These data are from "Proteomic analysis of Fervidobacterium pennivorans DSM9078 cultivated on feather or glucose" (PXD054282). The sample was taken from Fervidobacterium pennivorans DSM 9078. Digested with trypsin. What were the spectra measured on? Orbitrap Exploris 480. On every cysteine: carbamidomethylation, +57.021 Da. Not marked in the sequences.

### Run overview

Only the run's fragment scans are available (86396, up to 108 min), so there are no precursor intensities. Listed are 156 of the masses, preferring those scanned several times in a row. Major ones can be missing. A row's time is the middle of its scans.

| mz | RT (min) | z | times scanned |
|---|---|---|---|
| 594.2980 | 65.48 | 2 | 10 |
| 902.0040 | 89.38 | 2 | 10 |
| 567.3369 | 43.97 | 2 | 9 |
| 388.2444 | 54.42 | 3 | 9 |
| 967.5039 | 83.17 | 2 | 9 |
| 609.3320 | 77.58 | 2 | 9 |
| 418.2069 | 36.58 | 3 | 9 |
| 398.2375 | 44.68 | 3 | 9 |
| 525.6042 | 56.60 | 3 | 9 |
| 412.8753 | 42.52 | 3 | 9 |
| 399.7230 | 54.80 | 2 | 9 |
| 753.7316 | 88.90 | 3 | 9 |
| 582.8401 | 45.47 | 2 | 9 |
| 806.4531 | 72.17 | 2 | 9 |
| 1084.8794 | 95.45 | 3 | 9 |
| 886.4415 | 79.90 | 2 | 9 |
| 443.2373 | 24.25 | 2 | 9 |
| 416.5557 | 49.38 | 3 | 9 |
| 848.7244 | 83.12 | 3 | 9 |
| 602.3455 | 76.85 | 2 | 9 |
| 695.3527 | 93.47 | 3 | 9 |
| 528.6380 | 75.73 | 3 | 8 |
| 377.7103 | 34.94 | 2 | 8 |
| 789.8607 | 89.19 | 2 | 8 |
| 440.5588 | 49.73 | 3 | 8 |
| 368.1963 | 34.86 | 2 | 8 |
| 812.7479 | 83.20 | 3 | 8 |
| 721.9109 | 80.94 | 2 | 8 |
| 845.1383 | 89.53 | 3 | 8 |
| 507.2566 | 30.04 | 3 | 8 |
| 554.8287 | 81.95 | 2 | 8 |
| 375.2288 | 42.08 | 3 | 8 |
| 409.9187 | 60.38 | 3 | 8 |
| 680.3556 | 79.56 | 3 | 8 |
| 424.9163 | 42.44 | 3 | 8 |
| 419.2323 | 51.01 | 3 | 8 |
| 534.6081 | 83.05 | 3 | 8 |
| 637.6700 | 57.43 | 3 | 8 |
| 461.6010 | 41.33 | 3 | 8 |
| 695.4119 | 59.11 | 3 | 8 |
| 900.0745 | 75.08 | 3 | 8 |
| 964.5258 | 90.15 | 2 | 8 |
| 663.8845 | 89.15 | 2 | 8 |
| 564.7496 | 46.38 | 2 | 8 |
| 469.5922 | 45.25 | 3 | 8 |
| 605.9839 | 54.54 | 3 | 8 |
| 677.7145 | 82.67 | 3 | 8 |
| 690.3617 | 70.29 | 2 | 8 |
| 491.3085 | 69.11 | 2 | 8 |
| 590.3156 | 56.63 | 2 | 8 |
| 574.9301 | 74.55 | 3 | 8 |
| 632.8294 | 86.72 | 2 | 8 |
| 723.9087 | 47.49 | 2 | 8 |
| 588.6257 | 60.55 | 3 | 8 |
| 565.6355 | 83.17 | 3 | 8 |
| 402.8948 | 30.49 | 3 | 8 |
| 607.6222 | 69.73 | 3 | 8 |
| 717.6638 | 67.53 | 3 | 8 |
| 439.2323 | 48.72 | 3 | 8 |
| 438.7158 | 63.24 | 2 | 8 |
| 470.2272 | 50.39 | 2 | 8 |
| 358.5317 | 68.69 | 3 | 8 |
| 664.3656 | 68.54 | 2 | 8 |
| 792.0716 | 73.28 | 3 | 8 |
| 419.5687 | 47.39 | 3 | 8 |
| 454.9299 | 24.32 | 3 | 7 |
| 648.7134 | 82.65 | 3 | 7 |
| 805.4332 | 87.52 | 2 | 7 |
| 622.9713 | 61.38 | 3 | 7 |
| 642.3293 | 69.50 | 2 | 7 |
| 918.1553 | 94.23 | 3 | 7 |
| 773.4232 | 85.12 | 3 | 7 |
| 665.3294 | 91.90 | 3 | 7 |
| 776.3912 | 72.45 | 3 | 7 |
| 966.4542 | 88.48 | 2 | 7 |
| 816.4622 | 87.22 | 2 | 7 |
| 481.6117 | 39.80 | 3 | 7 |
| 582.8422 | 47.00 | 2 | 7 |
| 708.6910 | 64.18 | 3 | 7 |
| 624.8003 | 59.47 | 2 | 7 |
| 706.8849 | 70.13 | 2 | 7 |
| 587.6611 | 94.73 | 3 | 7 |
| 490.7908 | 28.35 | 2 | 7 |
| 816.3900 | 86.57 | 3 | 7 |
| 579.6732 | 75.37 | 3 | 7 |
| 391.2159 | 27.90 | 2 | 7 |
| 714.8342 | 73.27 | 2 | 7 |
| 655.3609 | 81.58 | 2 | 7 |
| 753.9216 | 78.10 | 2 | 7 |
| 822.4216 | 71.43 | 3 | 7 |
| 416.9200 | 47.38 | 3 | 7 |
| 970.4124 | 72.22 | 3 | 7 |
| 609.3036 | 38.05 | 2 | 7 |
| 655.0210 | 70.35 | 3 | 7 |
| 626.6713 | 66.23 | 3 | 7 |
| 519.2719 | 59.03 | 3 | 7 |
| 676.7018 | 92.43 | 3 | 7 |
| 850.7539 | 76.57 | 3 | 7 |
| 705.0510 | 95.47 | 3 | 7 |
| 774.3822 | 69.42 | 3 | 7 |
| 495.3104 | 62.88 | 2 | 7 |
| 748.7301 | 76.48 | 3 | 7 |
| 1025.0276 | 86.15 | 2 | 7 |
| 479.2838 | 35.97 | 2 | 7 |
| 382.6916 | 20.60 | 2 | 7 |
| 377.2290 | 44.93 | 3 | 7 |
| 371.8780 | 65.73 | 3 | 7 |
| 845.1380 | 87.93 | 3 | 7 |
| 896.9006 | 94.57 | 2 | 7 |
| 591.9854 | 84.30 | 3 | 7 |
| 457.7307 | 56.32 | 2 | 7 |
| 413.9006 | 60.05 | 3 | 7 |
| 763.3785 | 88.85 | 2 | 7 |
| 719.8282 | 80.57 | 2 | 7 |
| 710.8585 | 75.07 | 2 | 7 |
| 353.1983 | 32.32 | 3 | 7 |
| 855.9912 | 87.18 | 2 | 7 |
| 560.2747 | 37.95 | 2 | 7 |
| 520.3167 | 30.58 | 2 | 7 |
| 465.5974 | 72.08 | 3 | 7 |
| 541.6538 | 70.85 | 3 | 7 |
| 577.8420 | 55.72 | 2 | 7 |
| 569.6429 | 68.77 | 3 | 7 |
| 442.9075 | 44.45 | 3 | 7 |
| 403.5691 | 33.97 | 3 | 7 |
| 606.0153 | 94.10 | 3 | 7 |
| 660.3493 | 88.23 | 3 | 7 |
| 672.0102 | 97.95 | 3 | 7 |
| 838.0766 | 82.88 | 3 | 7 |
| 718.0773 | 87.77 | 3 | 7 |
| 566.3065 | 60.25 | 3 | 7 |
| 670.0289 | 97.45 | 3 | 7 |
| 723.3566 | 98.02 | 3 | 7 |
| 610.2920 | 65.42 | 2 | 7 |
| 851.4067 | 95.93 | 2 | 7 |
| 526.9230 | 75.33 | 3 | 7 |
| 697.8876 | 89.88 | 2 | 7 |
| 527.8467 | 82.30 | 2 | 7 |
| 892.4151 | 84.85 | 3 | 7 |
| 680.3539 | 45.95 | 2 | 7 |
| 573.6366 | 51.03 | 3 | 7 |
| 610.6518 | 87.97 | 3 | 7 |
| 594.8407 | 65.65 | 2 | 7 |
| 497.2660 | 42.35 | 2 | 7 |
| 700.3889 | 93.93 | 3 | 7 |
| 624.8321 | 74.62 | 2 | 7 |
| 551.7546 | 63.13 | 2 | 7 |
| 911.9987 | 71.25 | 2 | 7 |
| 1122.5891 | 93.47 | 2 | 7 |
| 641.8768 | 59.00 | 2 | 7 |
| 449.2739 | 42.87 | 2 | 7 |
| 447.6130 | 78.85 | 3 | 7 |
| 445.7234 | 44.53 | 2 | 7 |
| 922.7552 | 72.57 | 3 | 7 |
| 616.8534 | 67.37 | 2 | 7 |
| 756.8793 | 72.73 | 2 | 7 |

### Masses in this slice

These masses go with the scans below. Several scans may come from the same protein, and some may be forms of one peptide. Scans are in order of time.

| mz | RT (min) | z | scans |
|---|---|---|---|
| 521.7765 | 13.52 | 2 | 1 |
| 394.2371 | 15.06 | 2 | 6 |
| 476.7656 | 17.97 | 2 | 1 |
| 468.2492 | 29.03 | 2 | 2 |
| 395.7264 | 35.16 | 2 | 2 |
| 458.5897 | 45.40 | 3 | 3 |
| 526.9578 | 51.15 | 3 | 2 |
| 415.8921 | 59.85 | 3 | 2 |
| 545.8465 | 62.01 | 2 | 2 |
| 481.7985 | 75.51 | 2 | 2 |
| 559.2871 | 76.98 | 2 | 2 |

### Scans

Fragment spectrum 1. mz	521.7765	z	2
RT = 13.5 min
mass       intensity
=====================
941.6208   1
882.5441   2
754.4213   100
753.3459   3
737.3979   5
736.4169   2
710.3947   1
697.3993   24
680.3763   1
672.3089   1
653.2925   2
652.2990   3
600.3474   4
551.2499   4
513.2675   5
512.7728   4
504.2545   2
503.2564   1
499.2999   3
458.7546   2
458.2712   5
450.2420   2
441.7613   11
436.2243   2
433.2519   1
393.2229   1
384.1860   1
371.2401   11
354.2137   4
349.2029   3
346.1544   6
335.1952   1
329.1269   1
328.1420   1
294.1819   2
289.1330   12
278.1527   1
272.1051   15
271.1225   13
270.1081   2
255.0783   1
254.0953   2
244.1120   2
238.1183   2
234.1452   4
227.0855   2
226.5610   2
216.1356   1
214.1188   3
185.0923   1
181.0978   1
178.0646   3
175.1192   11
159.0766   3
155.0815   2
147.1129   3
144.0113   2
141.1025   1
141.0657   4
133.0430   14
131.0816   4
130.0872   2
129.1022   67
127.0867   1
Annotation:
754.4213 → y7
697.3993 → y6
272.1051 → b2-NH3
133.0430 → a1
271.1225 → b2-H2O
289.1330 → b2
175.1192 → y1
371.2401 → y3
441.7613 → y8++
346.1544 → b3
737.3979 → y7-NH3
513.2675 → p-NH3++
354.2137 → y3-NH3
600.3474 → y5
512.7728 → p-H2O++
499.2999 → y4
349.2029 → y6++
736.4169 → y7-H2O
155.0815 → internal GP
328.1420 → b3-H2O
329.1269 → b3-NH3
433.2519 → y8-NH3++
384.1860 → internal GPTQ
127.0867 → internal GP-CO
672.3089 → b6
680.3763 → y6-NH3
Best hit: CKGPTQPVR
Assignment confidence: confident, 99%
Alternative assignments: none
Protein: Monosaccharide ABC transporter ATP-binding protein, CUT2 family (Ferpe_1691, H9UE06)

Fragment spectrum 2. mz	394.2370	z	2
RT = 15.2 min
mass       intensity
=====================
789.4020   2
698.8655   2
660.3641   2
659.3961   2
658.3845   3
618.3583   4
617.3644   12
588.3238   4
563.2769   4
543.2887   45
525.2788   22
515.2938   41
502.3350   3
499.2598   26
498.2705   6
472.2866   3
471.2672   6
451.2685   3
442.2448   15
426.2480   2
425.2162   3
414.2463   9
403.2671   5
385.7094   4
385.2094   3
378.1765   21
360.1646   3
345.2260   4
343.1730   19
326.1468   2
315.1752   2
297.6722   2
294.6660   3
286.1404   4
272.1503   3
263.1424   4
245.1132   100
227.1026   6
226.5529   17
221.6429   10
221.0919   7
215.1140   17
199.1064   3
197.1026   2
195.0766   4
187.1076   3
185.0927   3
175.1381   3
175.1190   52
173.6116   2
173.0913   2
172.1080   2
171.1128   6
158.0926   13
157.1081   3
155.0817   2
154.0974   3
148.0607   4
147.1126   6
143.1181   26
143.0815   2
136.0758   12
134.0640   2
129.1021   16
Annotation:
143.1181 → a2
129.1021 → y1-H2O
617.3644 → y6
171.1128 → b2
147.1126 → y1
403.2671 → y4
286.1404 → b3
502.3350 → y5
385.2094 → b4
Best hit: GIDVGAKK
Assignment confidence: probable, 90%
Alternative assignments: none
Protein: Monosaccharide ABC transporter ATP-binding protein, CUT2 family (Ferpe_1691, H9UE06)

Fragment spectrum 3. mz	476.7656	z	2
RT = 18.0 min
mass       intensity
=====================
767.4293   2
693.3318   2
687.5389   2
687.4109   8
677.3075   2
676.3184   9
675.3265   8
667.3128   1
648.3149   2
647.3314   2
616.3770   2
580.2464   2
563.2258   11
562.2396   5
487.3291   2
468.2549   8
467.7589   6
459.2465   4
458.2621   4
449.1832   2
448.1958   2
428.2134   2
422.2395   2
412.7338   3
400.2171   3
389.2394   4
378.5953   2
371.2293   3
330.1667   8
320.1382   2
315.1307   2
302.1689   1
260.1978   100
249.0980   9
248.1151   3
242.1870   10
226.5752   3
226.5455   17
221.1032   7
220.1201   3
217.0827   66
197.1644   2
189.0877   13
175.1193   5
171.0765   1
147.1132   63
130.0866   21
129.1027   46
Annotation:
260.1978 → y2
147.1132 → y1
129.1027 → y1-H2O
130.0866 → y1-NH3
563.2258 → b5-NH3
242.1870 → y2-H2O
676.3184 → b6-NH3
249.0980 → b2-NH3
687.4109 → y6
675.3265 → b6-H2O
468.2549 → p-NH3++
467.7589 → p-H2O++
562.2396 → b5-H2O
412.7338 → y7++
248.1151 → b2-H2O
320.1382 → b3-NH3
449.1832 → b4-NH3
315.1307 → internal AEN
616.3770 → y5
693.3318 → b6
487.3291 → y4
428.2134 → internal AENL
580.2464 → b5
448.1958 → b4-H2O
Best hit: QHAENLIK
Assignment confidence: confident, 99%
Alternative assignments: none
Protein: Monosaccharide ABC transporter ATP-binding protein, CUT2 family (Ferpe_1691, H9UE06)

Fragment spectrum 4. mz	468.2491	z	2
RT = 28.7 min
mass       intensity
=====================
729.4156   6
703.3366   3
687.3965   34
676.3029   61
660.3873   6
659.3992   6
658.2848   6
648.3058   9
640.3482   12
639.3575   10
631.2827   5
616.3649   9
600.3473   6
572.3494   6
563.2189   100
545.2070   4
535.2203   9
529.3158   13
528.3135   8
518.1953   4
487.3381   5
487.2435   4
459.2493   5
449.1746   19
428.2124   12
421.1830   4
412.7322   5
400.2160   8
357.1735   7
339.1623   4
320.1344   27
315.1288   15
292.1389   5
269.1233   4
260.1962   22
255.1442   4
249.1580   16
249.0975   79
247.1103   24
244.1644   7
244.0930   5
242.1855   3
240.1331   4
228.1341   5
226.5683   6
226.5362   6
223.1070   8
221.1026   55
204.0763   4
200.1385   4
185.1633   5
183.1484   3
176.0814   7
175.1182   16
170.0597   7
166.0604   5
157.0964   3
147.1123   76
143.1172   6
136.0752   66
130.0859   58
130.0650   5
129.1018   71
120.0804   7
Against scan 3, the neutral mass is about 17.03 Da lighter. Recurring here: scan 3's y1, y2, y5, y6 and y7++. Shifted by that mass: that scan's b5 to 563.2189, b6 to 676.3029.
Annotation:
563.2189 → b5
249.0975 → b2
147.1123 → y1
129.1018 → y1-H2O
676.3029 → b6
130.0859 → y1-NH3
221.1026 → a2
687.3965 → y6
320.1344 → b3
260.1962 → y2
449.1746 → b4
315.1288 → internal AEN
428.2124 → internal AENL
648.3058 → a6
616.3649 → y5
535.2203 → a5
244.1644 → y4++
357.1735 → internal ENL
292.1389 → a3
412.7322 → y7++
228.1341 → internal NL
244.0930 → internal EN
339.1623 → internal ENL-H2O
200.1385 → internal NL-CO
545.2070 → b5-H2O
421.1830 → a4
242.1855 → y2-H2O
Best hit: (pyro)-QHAENLIK
Assignment confidence: confident, 99%
Alternative assignments: none
Protein: Monosaccharide ABC transporter ATP-binding protein, CUT2 family (Ferpe_1691, H9UE06)

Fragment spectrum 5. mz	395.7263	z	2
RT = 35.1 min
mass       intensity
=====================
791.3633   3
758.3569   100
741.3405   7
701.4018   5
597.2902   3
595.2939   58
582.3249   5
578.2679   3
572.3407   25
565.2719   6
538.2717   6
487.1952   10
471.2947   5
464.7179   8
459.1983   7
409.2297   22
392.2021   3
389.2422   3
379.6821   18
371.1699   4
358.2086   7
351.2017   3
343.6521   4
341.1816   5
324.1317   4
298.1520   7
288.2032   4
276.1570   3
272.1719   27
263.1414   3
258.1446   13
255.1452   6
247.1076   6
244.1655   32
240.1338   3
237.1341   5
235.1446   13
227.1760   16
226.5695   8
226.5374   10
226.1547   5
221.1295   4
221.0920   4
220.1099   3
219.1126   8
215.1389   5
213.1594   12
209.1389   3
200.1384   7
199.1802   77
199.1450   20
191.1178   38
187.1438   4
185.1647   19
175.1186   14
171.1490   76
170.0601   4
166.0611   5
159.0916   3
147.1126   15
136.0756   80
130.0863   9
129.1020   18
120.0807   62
Annotation:
120.0807 → immonium F
191.1178 → a2
244.1655 → y2
572.3407 → y5
129.1020 → y1-H2O
147.1126 → y1
130.0863 → y1-NH3
219.1126 → b2
358.2086 → y3
471.2947 → y4
341.1816 → y3-NH3
701.4018 → y6-H2O
226.1547 → y2-H2O
351.2017 → y6-H2O++
Best hit: AFTLNPK
Assignment confidence: confident, 99%
Alternative assignments: none
Protein: Monosaccharide ABC transporter ATP-binding protein, CUT2 family (Ferpe_1691, H9UE06)
Another precursor seems to contribute: LIVVYGEHPR, charge 3, m/z 394.89; its peaks: y1 175.1186, b2 227.1760, y2 272.1719, y3 409.2297, y4 538.2717, y5 595.2939, y6 758.3569

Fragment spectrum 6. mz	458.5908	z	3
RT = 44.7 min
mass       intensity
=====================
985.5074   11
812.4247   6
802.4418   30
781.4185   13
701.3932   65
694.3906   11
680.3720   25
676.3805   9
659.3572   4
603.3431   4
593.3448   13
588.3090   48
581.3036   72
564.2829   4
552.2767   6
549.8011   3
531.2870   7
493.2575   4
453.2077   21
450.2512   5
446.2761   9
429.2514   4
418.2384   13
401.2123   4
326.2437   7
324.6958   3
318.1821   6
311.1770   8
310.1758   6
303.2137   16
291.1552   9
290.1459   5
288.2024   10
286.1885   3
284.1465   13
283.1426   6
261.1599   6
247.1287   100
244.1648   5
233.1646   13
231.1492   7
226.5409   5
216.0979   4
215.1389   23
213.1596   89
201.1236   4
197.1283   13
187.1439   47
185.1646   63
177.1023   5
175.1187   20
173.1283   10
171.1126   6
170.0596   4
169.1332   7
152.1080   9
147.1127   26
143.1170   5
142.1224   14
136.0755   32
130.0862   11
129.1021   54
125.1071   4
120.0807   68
Annotation:
581.3036 → y4
120.0807 → immonium F
129.1021 → y1-H2O
136.0755 → immonium Y
147.1127 → y1
680.3720 → y5
303.2137 → y2
593.3448 → b5
781.4185 → y6
418.2384 → y3
130.0862 → y1-NH3
985.5074 → y8
694.3906 → b6
152.1080 → y2++
291.1552 → y4++
676.3805 → b6-H2O
446.2761 → b4
318.1821 → internal FLG
429.2514 → b4-NH3
401.2123 → y3-NH3
493.2575 → y8++
286.1885 → y2-NH3
549.8011 → y9++
Best hit: KFLGFTVYDRK
Assignment confidence: confident, 99%
Alternative assignments: none
Protein: Monosaccharide ABC transporter ATP-binding protein, CUT2 family (Ferpe_1691, H9UE06)

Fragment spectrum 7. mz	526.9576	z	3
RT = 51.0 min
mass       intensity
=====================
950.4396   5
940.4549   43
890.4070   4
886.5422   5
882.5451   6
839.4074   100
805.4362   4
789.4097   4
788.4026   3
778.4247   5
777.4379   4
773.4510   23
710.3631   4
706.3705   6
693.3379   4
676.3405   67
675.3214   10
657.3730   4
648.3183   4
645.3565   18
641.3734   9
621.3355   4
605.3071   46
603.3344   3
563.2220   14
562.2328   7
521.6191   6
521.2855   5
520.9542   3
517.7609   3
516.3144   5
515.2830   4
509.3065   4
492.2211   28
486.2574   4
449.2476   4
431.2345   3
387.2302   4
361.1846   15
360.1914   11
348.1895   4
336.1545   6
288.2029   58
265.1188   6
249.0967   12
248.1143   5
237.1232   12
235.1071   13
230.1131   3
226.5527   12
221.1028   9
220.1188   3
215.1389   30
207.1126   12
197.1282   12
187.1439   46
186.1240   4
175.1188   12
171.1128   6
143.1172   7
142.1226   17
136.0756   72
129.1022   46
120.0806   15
Relative to scan 3, this peptide measures about 626.33 Da heavier. Recurring here: that scan's b6. Shifted by that mass: scan 3's y1 to 773.4510 (y6 here), y2 to 886.5422 (y7 here).
Annotation:
288.2029 → y2
773.4510 → y6
645.3565 → y5
563.2220 → b5-NH3
249.0967 → b2-NH3
175.1188 → y1
675.3214 → b6-H2O
562.2328 → b5-H2O
521.6191 → p-NH3+++ M+1
248.1143 → b2-H2O
516.3144 → y4
886.5422 → y7
521.2855 → p-NH3+++
486.2574 → internal KELD
387.2302 → y6++
657.3730 → y11++
693.3379 → b6
788.4026 → b7-H2O
520.9542 → p-H2O+++
Best hit: QHAENLIKELDIR
Assignment confidence: confident, 99%
Alternative assignments: none
Protein: Monosaccharide ABC transporter ATP-binding protein, CUT2 family (Ferpe_1691, H9UE06)

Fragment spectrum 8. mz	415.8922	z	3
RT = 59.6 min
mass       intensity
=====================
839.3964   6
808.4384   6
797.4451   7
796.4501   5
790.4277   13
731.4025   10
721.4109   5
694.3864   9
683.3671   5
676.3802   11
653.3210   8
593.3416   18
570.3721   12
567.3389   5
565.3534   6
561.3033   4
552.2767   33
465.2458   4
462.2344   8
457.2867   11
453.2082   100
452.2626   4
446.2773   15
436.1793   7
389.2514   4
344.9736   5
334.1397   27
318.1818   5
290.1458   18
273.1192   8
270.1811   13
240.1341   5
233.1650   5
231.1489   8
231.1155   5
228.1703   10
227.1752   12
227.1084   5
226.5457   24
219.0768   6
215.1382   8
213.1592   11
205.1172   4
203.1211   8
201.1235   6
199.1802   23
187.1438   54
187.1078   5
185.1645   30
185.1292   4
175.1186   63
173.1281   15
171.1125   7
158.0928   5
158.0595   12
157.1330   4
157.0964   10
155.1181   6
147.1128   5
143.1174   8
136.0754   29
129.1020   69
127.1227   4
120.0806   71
Against scan 6, the neutral mass is about 128.10 Da lighter. Shared peaks include that scan's b4, b5 and b6. Moved by the same mass, divided by the ion's charge: that scan's y2 to 175.1186 (y1 here), y3 to 290.1458 (y2 here), y4 to 453.2082 (y3 here), y4++ to 227.1084 (y3++ here), y5 to 552.2767 (y4 here).
Annotation:
453.2082 → y3
120.0806 → immonium F
175.1186 → y1
552.2767 → y4
136.0754 → immonium Y
593.3416 → b5
290.1458 → y2
173.1281 → internal TV-CO
446.2773 → b4
676.3802 → b6-H2O
694.3864 → b6
653.3210 → y5
273.1192 → y2-NH3
143.1174 → internal LG-CO
171.1125 → internal LG
436.1793 → y3-NH3
201.1235 → internal TV
839.3964 → y7-H2O
158.0928 → y1-NH3
227.1084 → y3++
318.1818 → internal FLG
389.2514 → b3
465.2458 → internal FLGF
Best hit: KFLGFTVYDR
Assignment confidence: confident, 99%
Alternative assignments: none
Protein: Monosaccharide ABC transporter ATP-binding protein, CUT2 family (Ferpe_1691, H9UE06)

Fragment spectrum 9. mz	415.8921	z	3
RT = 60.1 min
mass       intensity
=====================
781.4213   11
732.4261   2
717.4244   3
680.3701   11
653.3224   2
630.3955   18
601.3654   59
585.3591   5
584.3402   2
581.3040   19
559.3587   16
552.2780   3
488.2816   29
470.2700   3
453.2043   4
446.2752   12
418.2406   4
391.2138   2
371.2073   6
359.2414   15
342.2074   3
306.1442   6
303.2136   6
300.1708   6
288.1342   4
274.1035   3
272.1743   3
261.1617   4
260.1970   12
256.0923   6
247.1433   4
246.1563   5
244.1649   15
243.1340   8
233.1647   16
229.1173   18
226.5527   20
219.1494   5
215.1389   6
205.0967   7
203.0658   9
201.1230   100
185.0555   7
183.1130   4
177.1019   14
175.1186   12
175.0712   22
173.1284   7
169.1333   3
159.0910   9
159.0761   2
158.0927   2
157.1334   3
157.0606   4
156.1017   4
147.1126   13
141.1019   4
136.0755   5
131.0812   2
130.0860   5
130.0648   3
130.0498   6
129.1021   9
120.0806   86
Compared with scan 6, the neutral mass is about 128.10 Da lighter. Shared peaks include scan 6's y1, y2, y3, y4, y5 and y6.
Annotation:
120.0806 → immonium F
581.3040 → y4
233.1647 → a2
147.1126 → y1
781.4213 → y6
680.3701 → y5
129.1021 → y1-H2O
303.2136 → y2
300.1708 → b3-H2O
306.1442 → internal GFT
136.0755 → immonium Y
130.0860 → y1-NH3
261.1617 → b2
288.1342 → internal GFT-H2O
418.2406 → y3
391.2138 → y6++
Best hit: FLGFTVYDRK
Assignment confidence: confident, 99%
Alternative assignments: none
Protein: Monosaccharide ABC transporter ATP-binding protein, CUT2 family (Ferpe_1691, H9UE06)
Another precursor seems to contribute: DSALWLK, charge 2, m/z 416.73; its peaks: b2 203.0658, y2 260.1970, b3 274.1035, y3 446.2752, y4 559.3587, y5 630.3955, y6 717.4244

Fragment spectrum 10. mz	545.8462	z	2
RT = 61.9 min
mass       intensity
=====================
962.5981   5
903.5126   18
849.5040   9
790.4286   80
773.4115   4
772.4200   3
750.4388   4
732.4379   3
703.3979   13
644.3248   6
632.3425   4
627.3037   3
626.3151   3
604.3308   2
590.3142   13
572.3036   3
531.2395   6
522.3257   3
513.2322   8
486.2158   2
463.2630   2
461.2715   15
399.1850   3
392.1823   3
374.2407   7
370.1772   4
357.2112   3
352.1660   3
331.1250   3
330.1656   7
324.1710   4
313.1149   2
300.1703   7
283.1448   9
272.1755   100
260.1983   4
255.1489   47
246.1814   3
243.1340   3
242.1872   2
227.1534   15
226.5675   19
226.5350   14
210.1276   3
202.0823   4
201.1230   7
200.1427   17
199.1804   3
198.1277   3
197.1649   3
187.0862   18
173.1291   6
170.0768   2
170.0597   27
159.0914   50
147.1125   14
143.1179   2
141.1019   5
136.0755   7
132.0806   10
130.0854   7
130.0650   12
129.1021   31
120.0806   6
Annotation:
129.1021 → y1-H2O
147.1125 → y1
849.5040 → y7
130.0854 → y1-NH3
136.0755 → immonium Y
962.5981 → y8
750.4388 → y6
246.1814 → y2
522.3257 → y4
732.4379 → b6
242.1872 → b2
Best hit: KLVLDYLVK
Assignment confidence: probable, 90%
Alternative assignments: none
Protein: Monosaccharide ABC transporter ATP-binding protein, CUT2 family (Ferpe_1691, H9UE06)
Another precursor seems to contribute: WISLESNIK, charge 2, m/z 545.30; its peaks: y2 260.1983, b2 300.1703, y3 374.2407, y4 461.2715, y5 590.3142, y6 703.3979, y7 790.4286, y8 903.5126

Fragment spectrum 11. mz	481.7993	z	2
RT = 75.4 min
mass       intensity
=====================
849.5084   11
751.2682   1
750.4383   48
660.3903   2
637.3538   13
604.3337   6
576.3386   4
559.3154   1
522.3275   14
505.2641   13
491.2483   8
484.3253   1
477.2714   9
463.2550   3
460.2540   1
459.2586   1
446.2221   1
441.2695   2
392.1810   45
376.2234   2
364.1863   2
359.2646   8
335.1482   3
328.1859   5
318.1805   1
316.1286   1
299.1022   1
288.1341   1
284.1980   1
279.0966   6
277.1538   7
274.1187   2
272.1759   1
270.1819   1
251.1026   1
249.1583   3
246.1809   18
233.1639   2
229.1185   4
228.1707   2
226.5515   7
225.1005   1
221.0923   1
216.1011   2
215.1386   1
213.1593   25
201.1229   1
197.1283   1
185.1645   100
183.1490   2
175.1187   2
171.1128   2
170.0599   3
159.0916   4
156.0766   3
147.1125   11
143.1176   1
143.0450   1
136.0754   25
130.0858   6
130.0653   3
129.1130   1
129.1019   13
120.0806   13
Compared with scan 10, this peptide measures about 128.09 Da lighter. Recurring here: scan 10's y1, y2, y4, y6 and y7. Moved by the same mass: scan 10's b6 to 604.3337 (b5 here).
Annotation:
185.1645 → a2
750.4383 → y6
392.1810 → internal LDY
213.1593 → b2
136.0754 → immonium Y
246.1809 → y2
522.3275 → y4
505.2641 → internal LDYL
637.3538 → y5
129.1019 → y1-H2O
849.5084 → y7
147.1125 → y1
359.2646 → y3
491.2483 → internal VLDY
277.1538 → internal YL
604.3337 → b5
279.0966 → internal DY
130.0858 → y1-NH3
328.1859 → internal VLD
229.1185 → internal LD
576.3386 → a5
249.1583 → internal YL-CO
376.2234 → internal YLV
228.1707 → y2-H2O
441.2695 → b4
201.1229 → internal LD-CO
251.1026 → internal DY-CO
Best hit: LVLDYLVK
Assignment confidence: confident, 99%
Alternative assignments: none
Protein: Monosaccharide ABC transporter ATP-binding protein, CUT2 family (Ferpe_1691, H9UE06)

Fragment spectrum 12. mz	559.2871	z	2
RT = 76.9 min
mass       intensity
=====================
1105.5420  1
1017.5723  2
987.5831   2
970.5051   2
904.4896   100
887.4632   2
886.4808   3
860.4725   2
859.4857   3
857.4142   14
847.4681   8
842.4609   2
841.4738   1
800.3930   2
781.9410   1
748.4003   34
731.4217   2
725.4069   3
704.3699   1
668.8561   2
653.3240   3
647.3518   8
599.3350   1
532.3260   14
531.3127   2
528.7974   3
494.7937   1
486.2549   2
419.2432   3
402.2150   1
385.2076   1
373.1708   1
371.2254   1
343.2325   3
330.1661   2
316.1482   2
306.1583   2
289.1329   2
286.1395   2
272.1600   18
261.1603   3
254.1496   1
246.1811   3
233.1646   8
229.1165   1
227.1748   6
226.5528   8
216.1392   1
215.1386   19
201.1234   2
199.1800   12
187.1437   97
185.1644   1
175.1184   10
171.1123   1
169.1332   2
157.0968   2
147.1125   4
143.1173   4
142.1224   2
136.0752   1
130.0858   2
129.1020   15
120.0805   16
Compared with scan 9, this peptide measures about 128.09 Da lighter. Recurring here: scan 9's b2. Moved by the same mass: that scan's y2 to 175.1184 (y1 here), y6 to 653.3240 (y5 here).
Annotation:
120.0805 → immonium F
857.4142 → y7
175.1184 → y1
647.3518 → b6-H2O
233.1646 → a2
261.1603 → b2
653.3240 → y5
800.3930 → y6
970.5051 → y8
136.0752 → immonium Y
Best hit: FLGFTVYDR
Assignment confidence: probable, 90%
Alternative assignments: none
Protein: Monosaccharide ABC transporter ATP-binding protein, CUT2 family (Ferpe_1691, H9UE06)
Another precursor seems to contribute: TLGVTDLIMR, charge 2, m/z 559.82; its peaks: b2 215.1386, b3 272.1600, y2 306.1583, b4 371.2254, y3 419.2432, y4 532.3260, y6 748.4003, y7 847.4681, y8 904.4896, y9 1017.5723

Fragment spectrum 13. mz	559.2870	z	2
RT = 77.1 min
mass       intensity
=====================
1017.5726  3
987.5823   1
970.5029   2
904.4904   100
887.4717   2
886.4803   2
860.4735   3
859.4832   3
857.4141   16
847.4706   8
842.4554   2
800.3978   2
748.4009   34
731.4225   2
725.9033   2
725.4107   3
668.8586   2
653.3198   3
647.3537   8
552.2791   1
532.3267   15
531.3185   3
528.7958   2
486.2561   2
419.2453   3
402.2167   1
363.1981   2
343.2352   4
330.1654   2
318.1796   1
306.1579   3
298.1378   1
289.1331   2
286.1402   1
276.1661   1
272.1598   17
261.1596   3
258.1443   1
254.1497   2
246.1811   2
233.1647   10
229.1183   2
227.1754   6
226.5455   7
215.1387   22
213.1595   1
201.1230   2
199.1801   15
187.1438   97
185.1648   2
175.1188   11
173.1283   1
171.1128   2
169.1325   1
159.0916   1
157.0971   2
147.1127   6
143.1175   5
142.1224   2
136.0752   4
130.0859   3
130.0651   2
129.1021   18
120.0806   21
The same precursor as scan 12 and at about the same time. Recurring here: that scan's b2, y1, y5, y6, y7 and y8.
Annotation:
120.0806 → immonium F
857.4141 → y7
175.1188 → y1
233.1647 → a2
647.3537 → b6-H2O
136.0752 → immonium Y
653.3198 → y5
261.1596 → b2
970.5029 → y8
800.3978 → y6
552.2791 → y4
318.1796 → b3
Best hit: FLGFTVYDR
Assignment confidence: confident, 99%
Alternative assignments: none
Protein: Monosaccharide ABC transporter ATP-binding protein, CUT2 family (Ferpe_1691, H9UE06)
Another precursor seems to contribute: TLGVTDLIMR, charge 2, m/z 559.82; its peaks: b2 215.1387, b3 272.1598, y2 306.1579, y3 419.2453, y4 532.3267, y6 748.4009, y7 847.4706, y8 904.4904, y9 1017.5726

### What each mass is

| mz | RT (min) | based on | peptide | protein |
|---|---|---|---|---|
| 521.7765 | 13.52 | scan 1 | CKGPTQPVR | Monosaccharide ABC transporter ATP-binding protein, CUT2 family (H9UE06) |
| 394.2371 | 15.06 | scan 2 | GIDVGAKK | Monosaccharide ABC transporter ATP-binding protein, CUT2 family (H9UE06) |
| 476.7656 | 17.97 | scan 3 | QHAENLIK | Monosaccharide ABC transporter ATP-binding protein, CUT2 family (H9UE06) |
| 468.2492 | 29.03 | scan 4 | (pyro)-QHAENLIK | Monosaccharide ABC transporter ATP-binding protein, CUT2 family (H9UE06) |
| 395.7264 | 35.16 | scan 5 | AFTLNPK | Monosaccharide ABC transporter ATP-binding protein, CUT2 family (H9UE06) |
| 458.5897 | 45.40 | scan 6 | KFLGFTVYDRK | Monosaccharide ABC transporter ATP-binding protein, CUT2 family (H9UE06) |
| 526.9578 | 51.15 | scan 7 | QHAENLIKELDIR | Monosaccharide ABC transporter ATP-binding protein, CUT2 family (H9UE06) |
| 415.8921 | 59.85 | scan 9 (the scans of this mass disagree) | FLGFTVYDRK | Monosaccharide ABC transporter ATP-binding protein, CUT2 family (H9UE06) |
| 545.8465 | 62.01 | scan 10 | KLVLDYLVK | Monosaccharide ABC transporter ATP-binding protein, CUT2 family (H9UE06) |
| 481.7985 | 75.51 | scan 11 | LVLDYLVK | Monosaccharide ABC transporter ATP-binding protein, CUT2 family (H9UE06) |
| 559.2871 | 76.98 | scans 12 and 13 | FLGFTVYDR | Monosaccharide ABC transporter ATP-binding protein, CUT2 family (H9UE06) |

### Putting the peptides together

- Scans 1, 2, 3, 4, 5, 6, 7, 8, 9, 10, 11, 12 and 13: 11 peptides of Monosaccharide ABC transporter ATP-binding protein, CUT2 family (Ferpe_1691, H9UE06). These scans cover residues 391-401, 405-426, 441-447 and 457-472 of its 534 residues.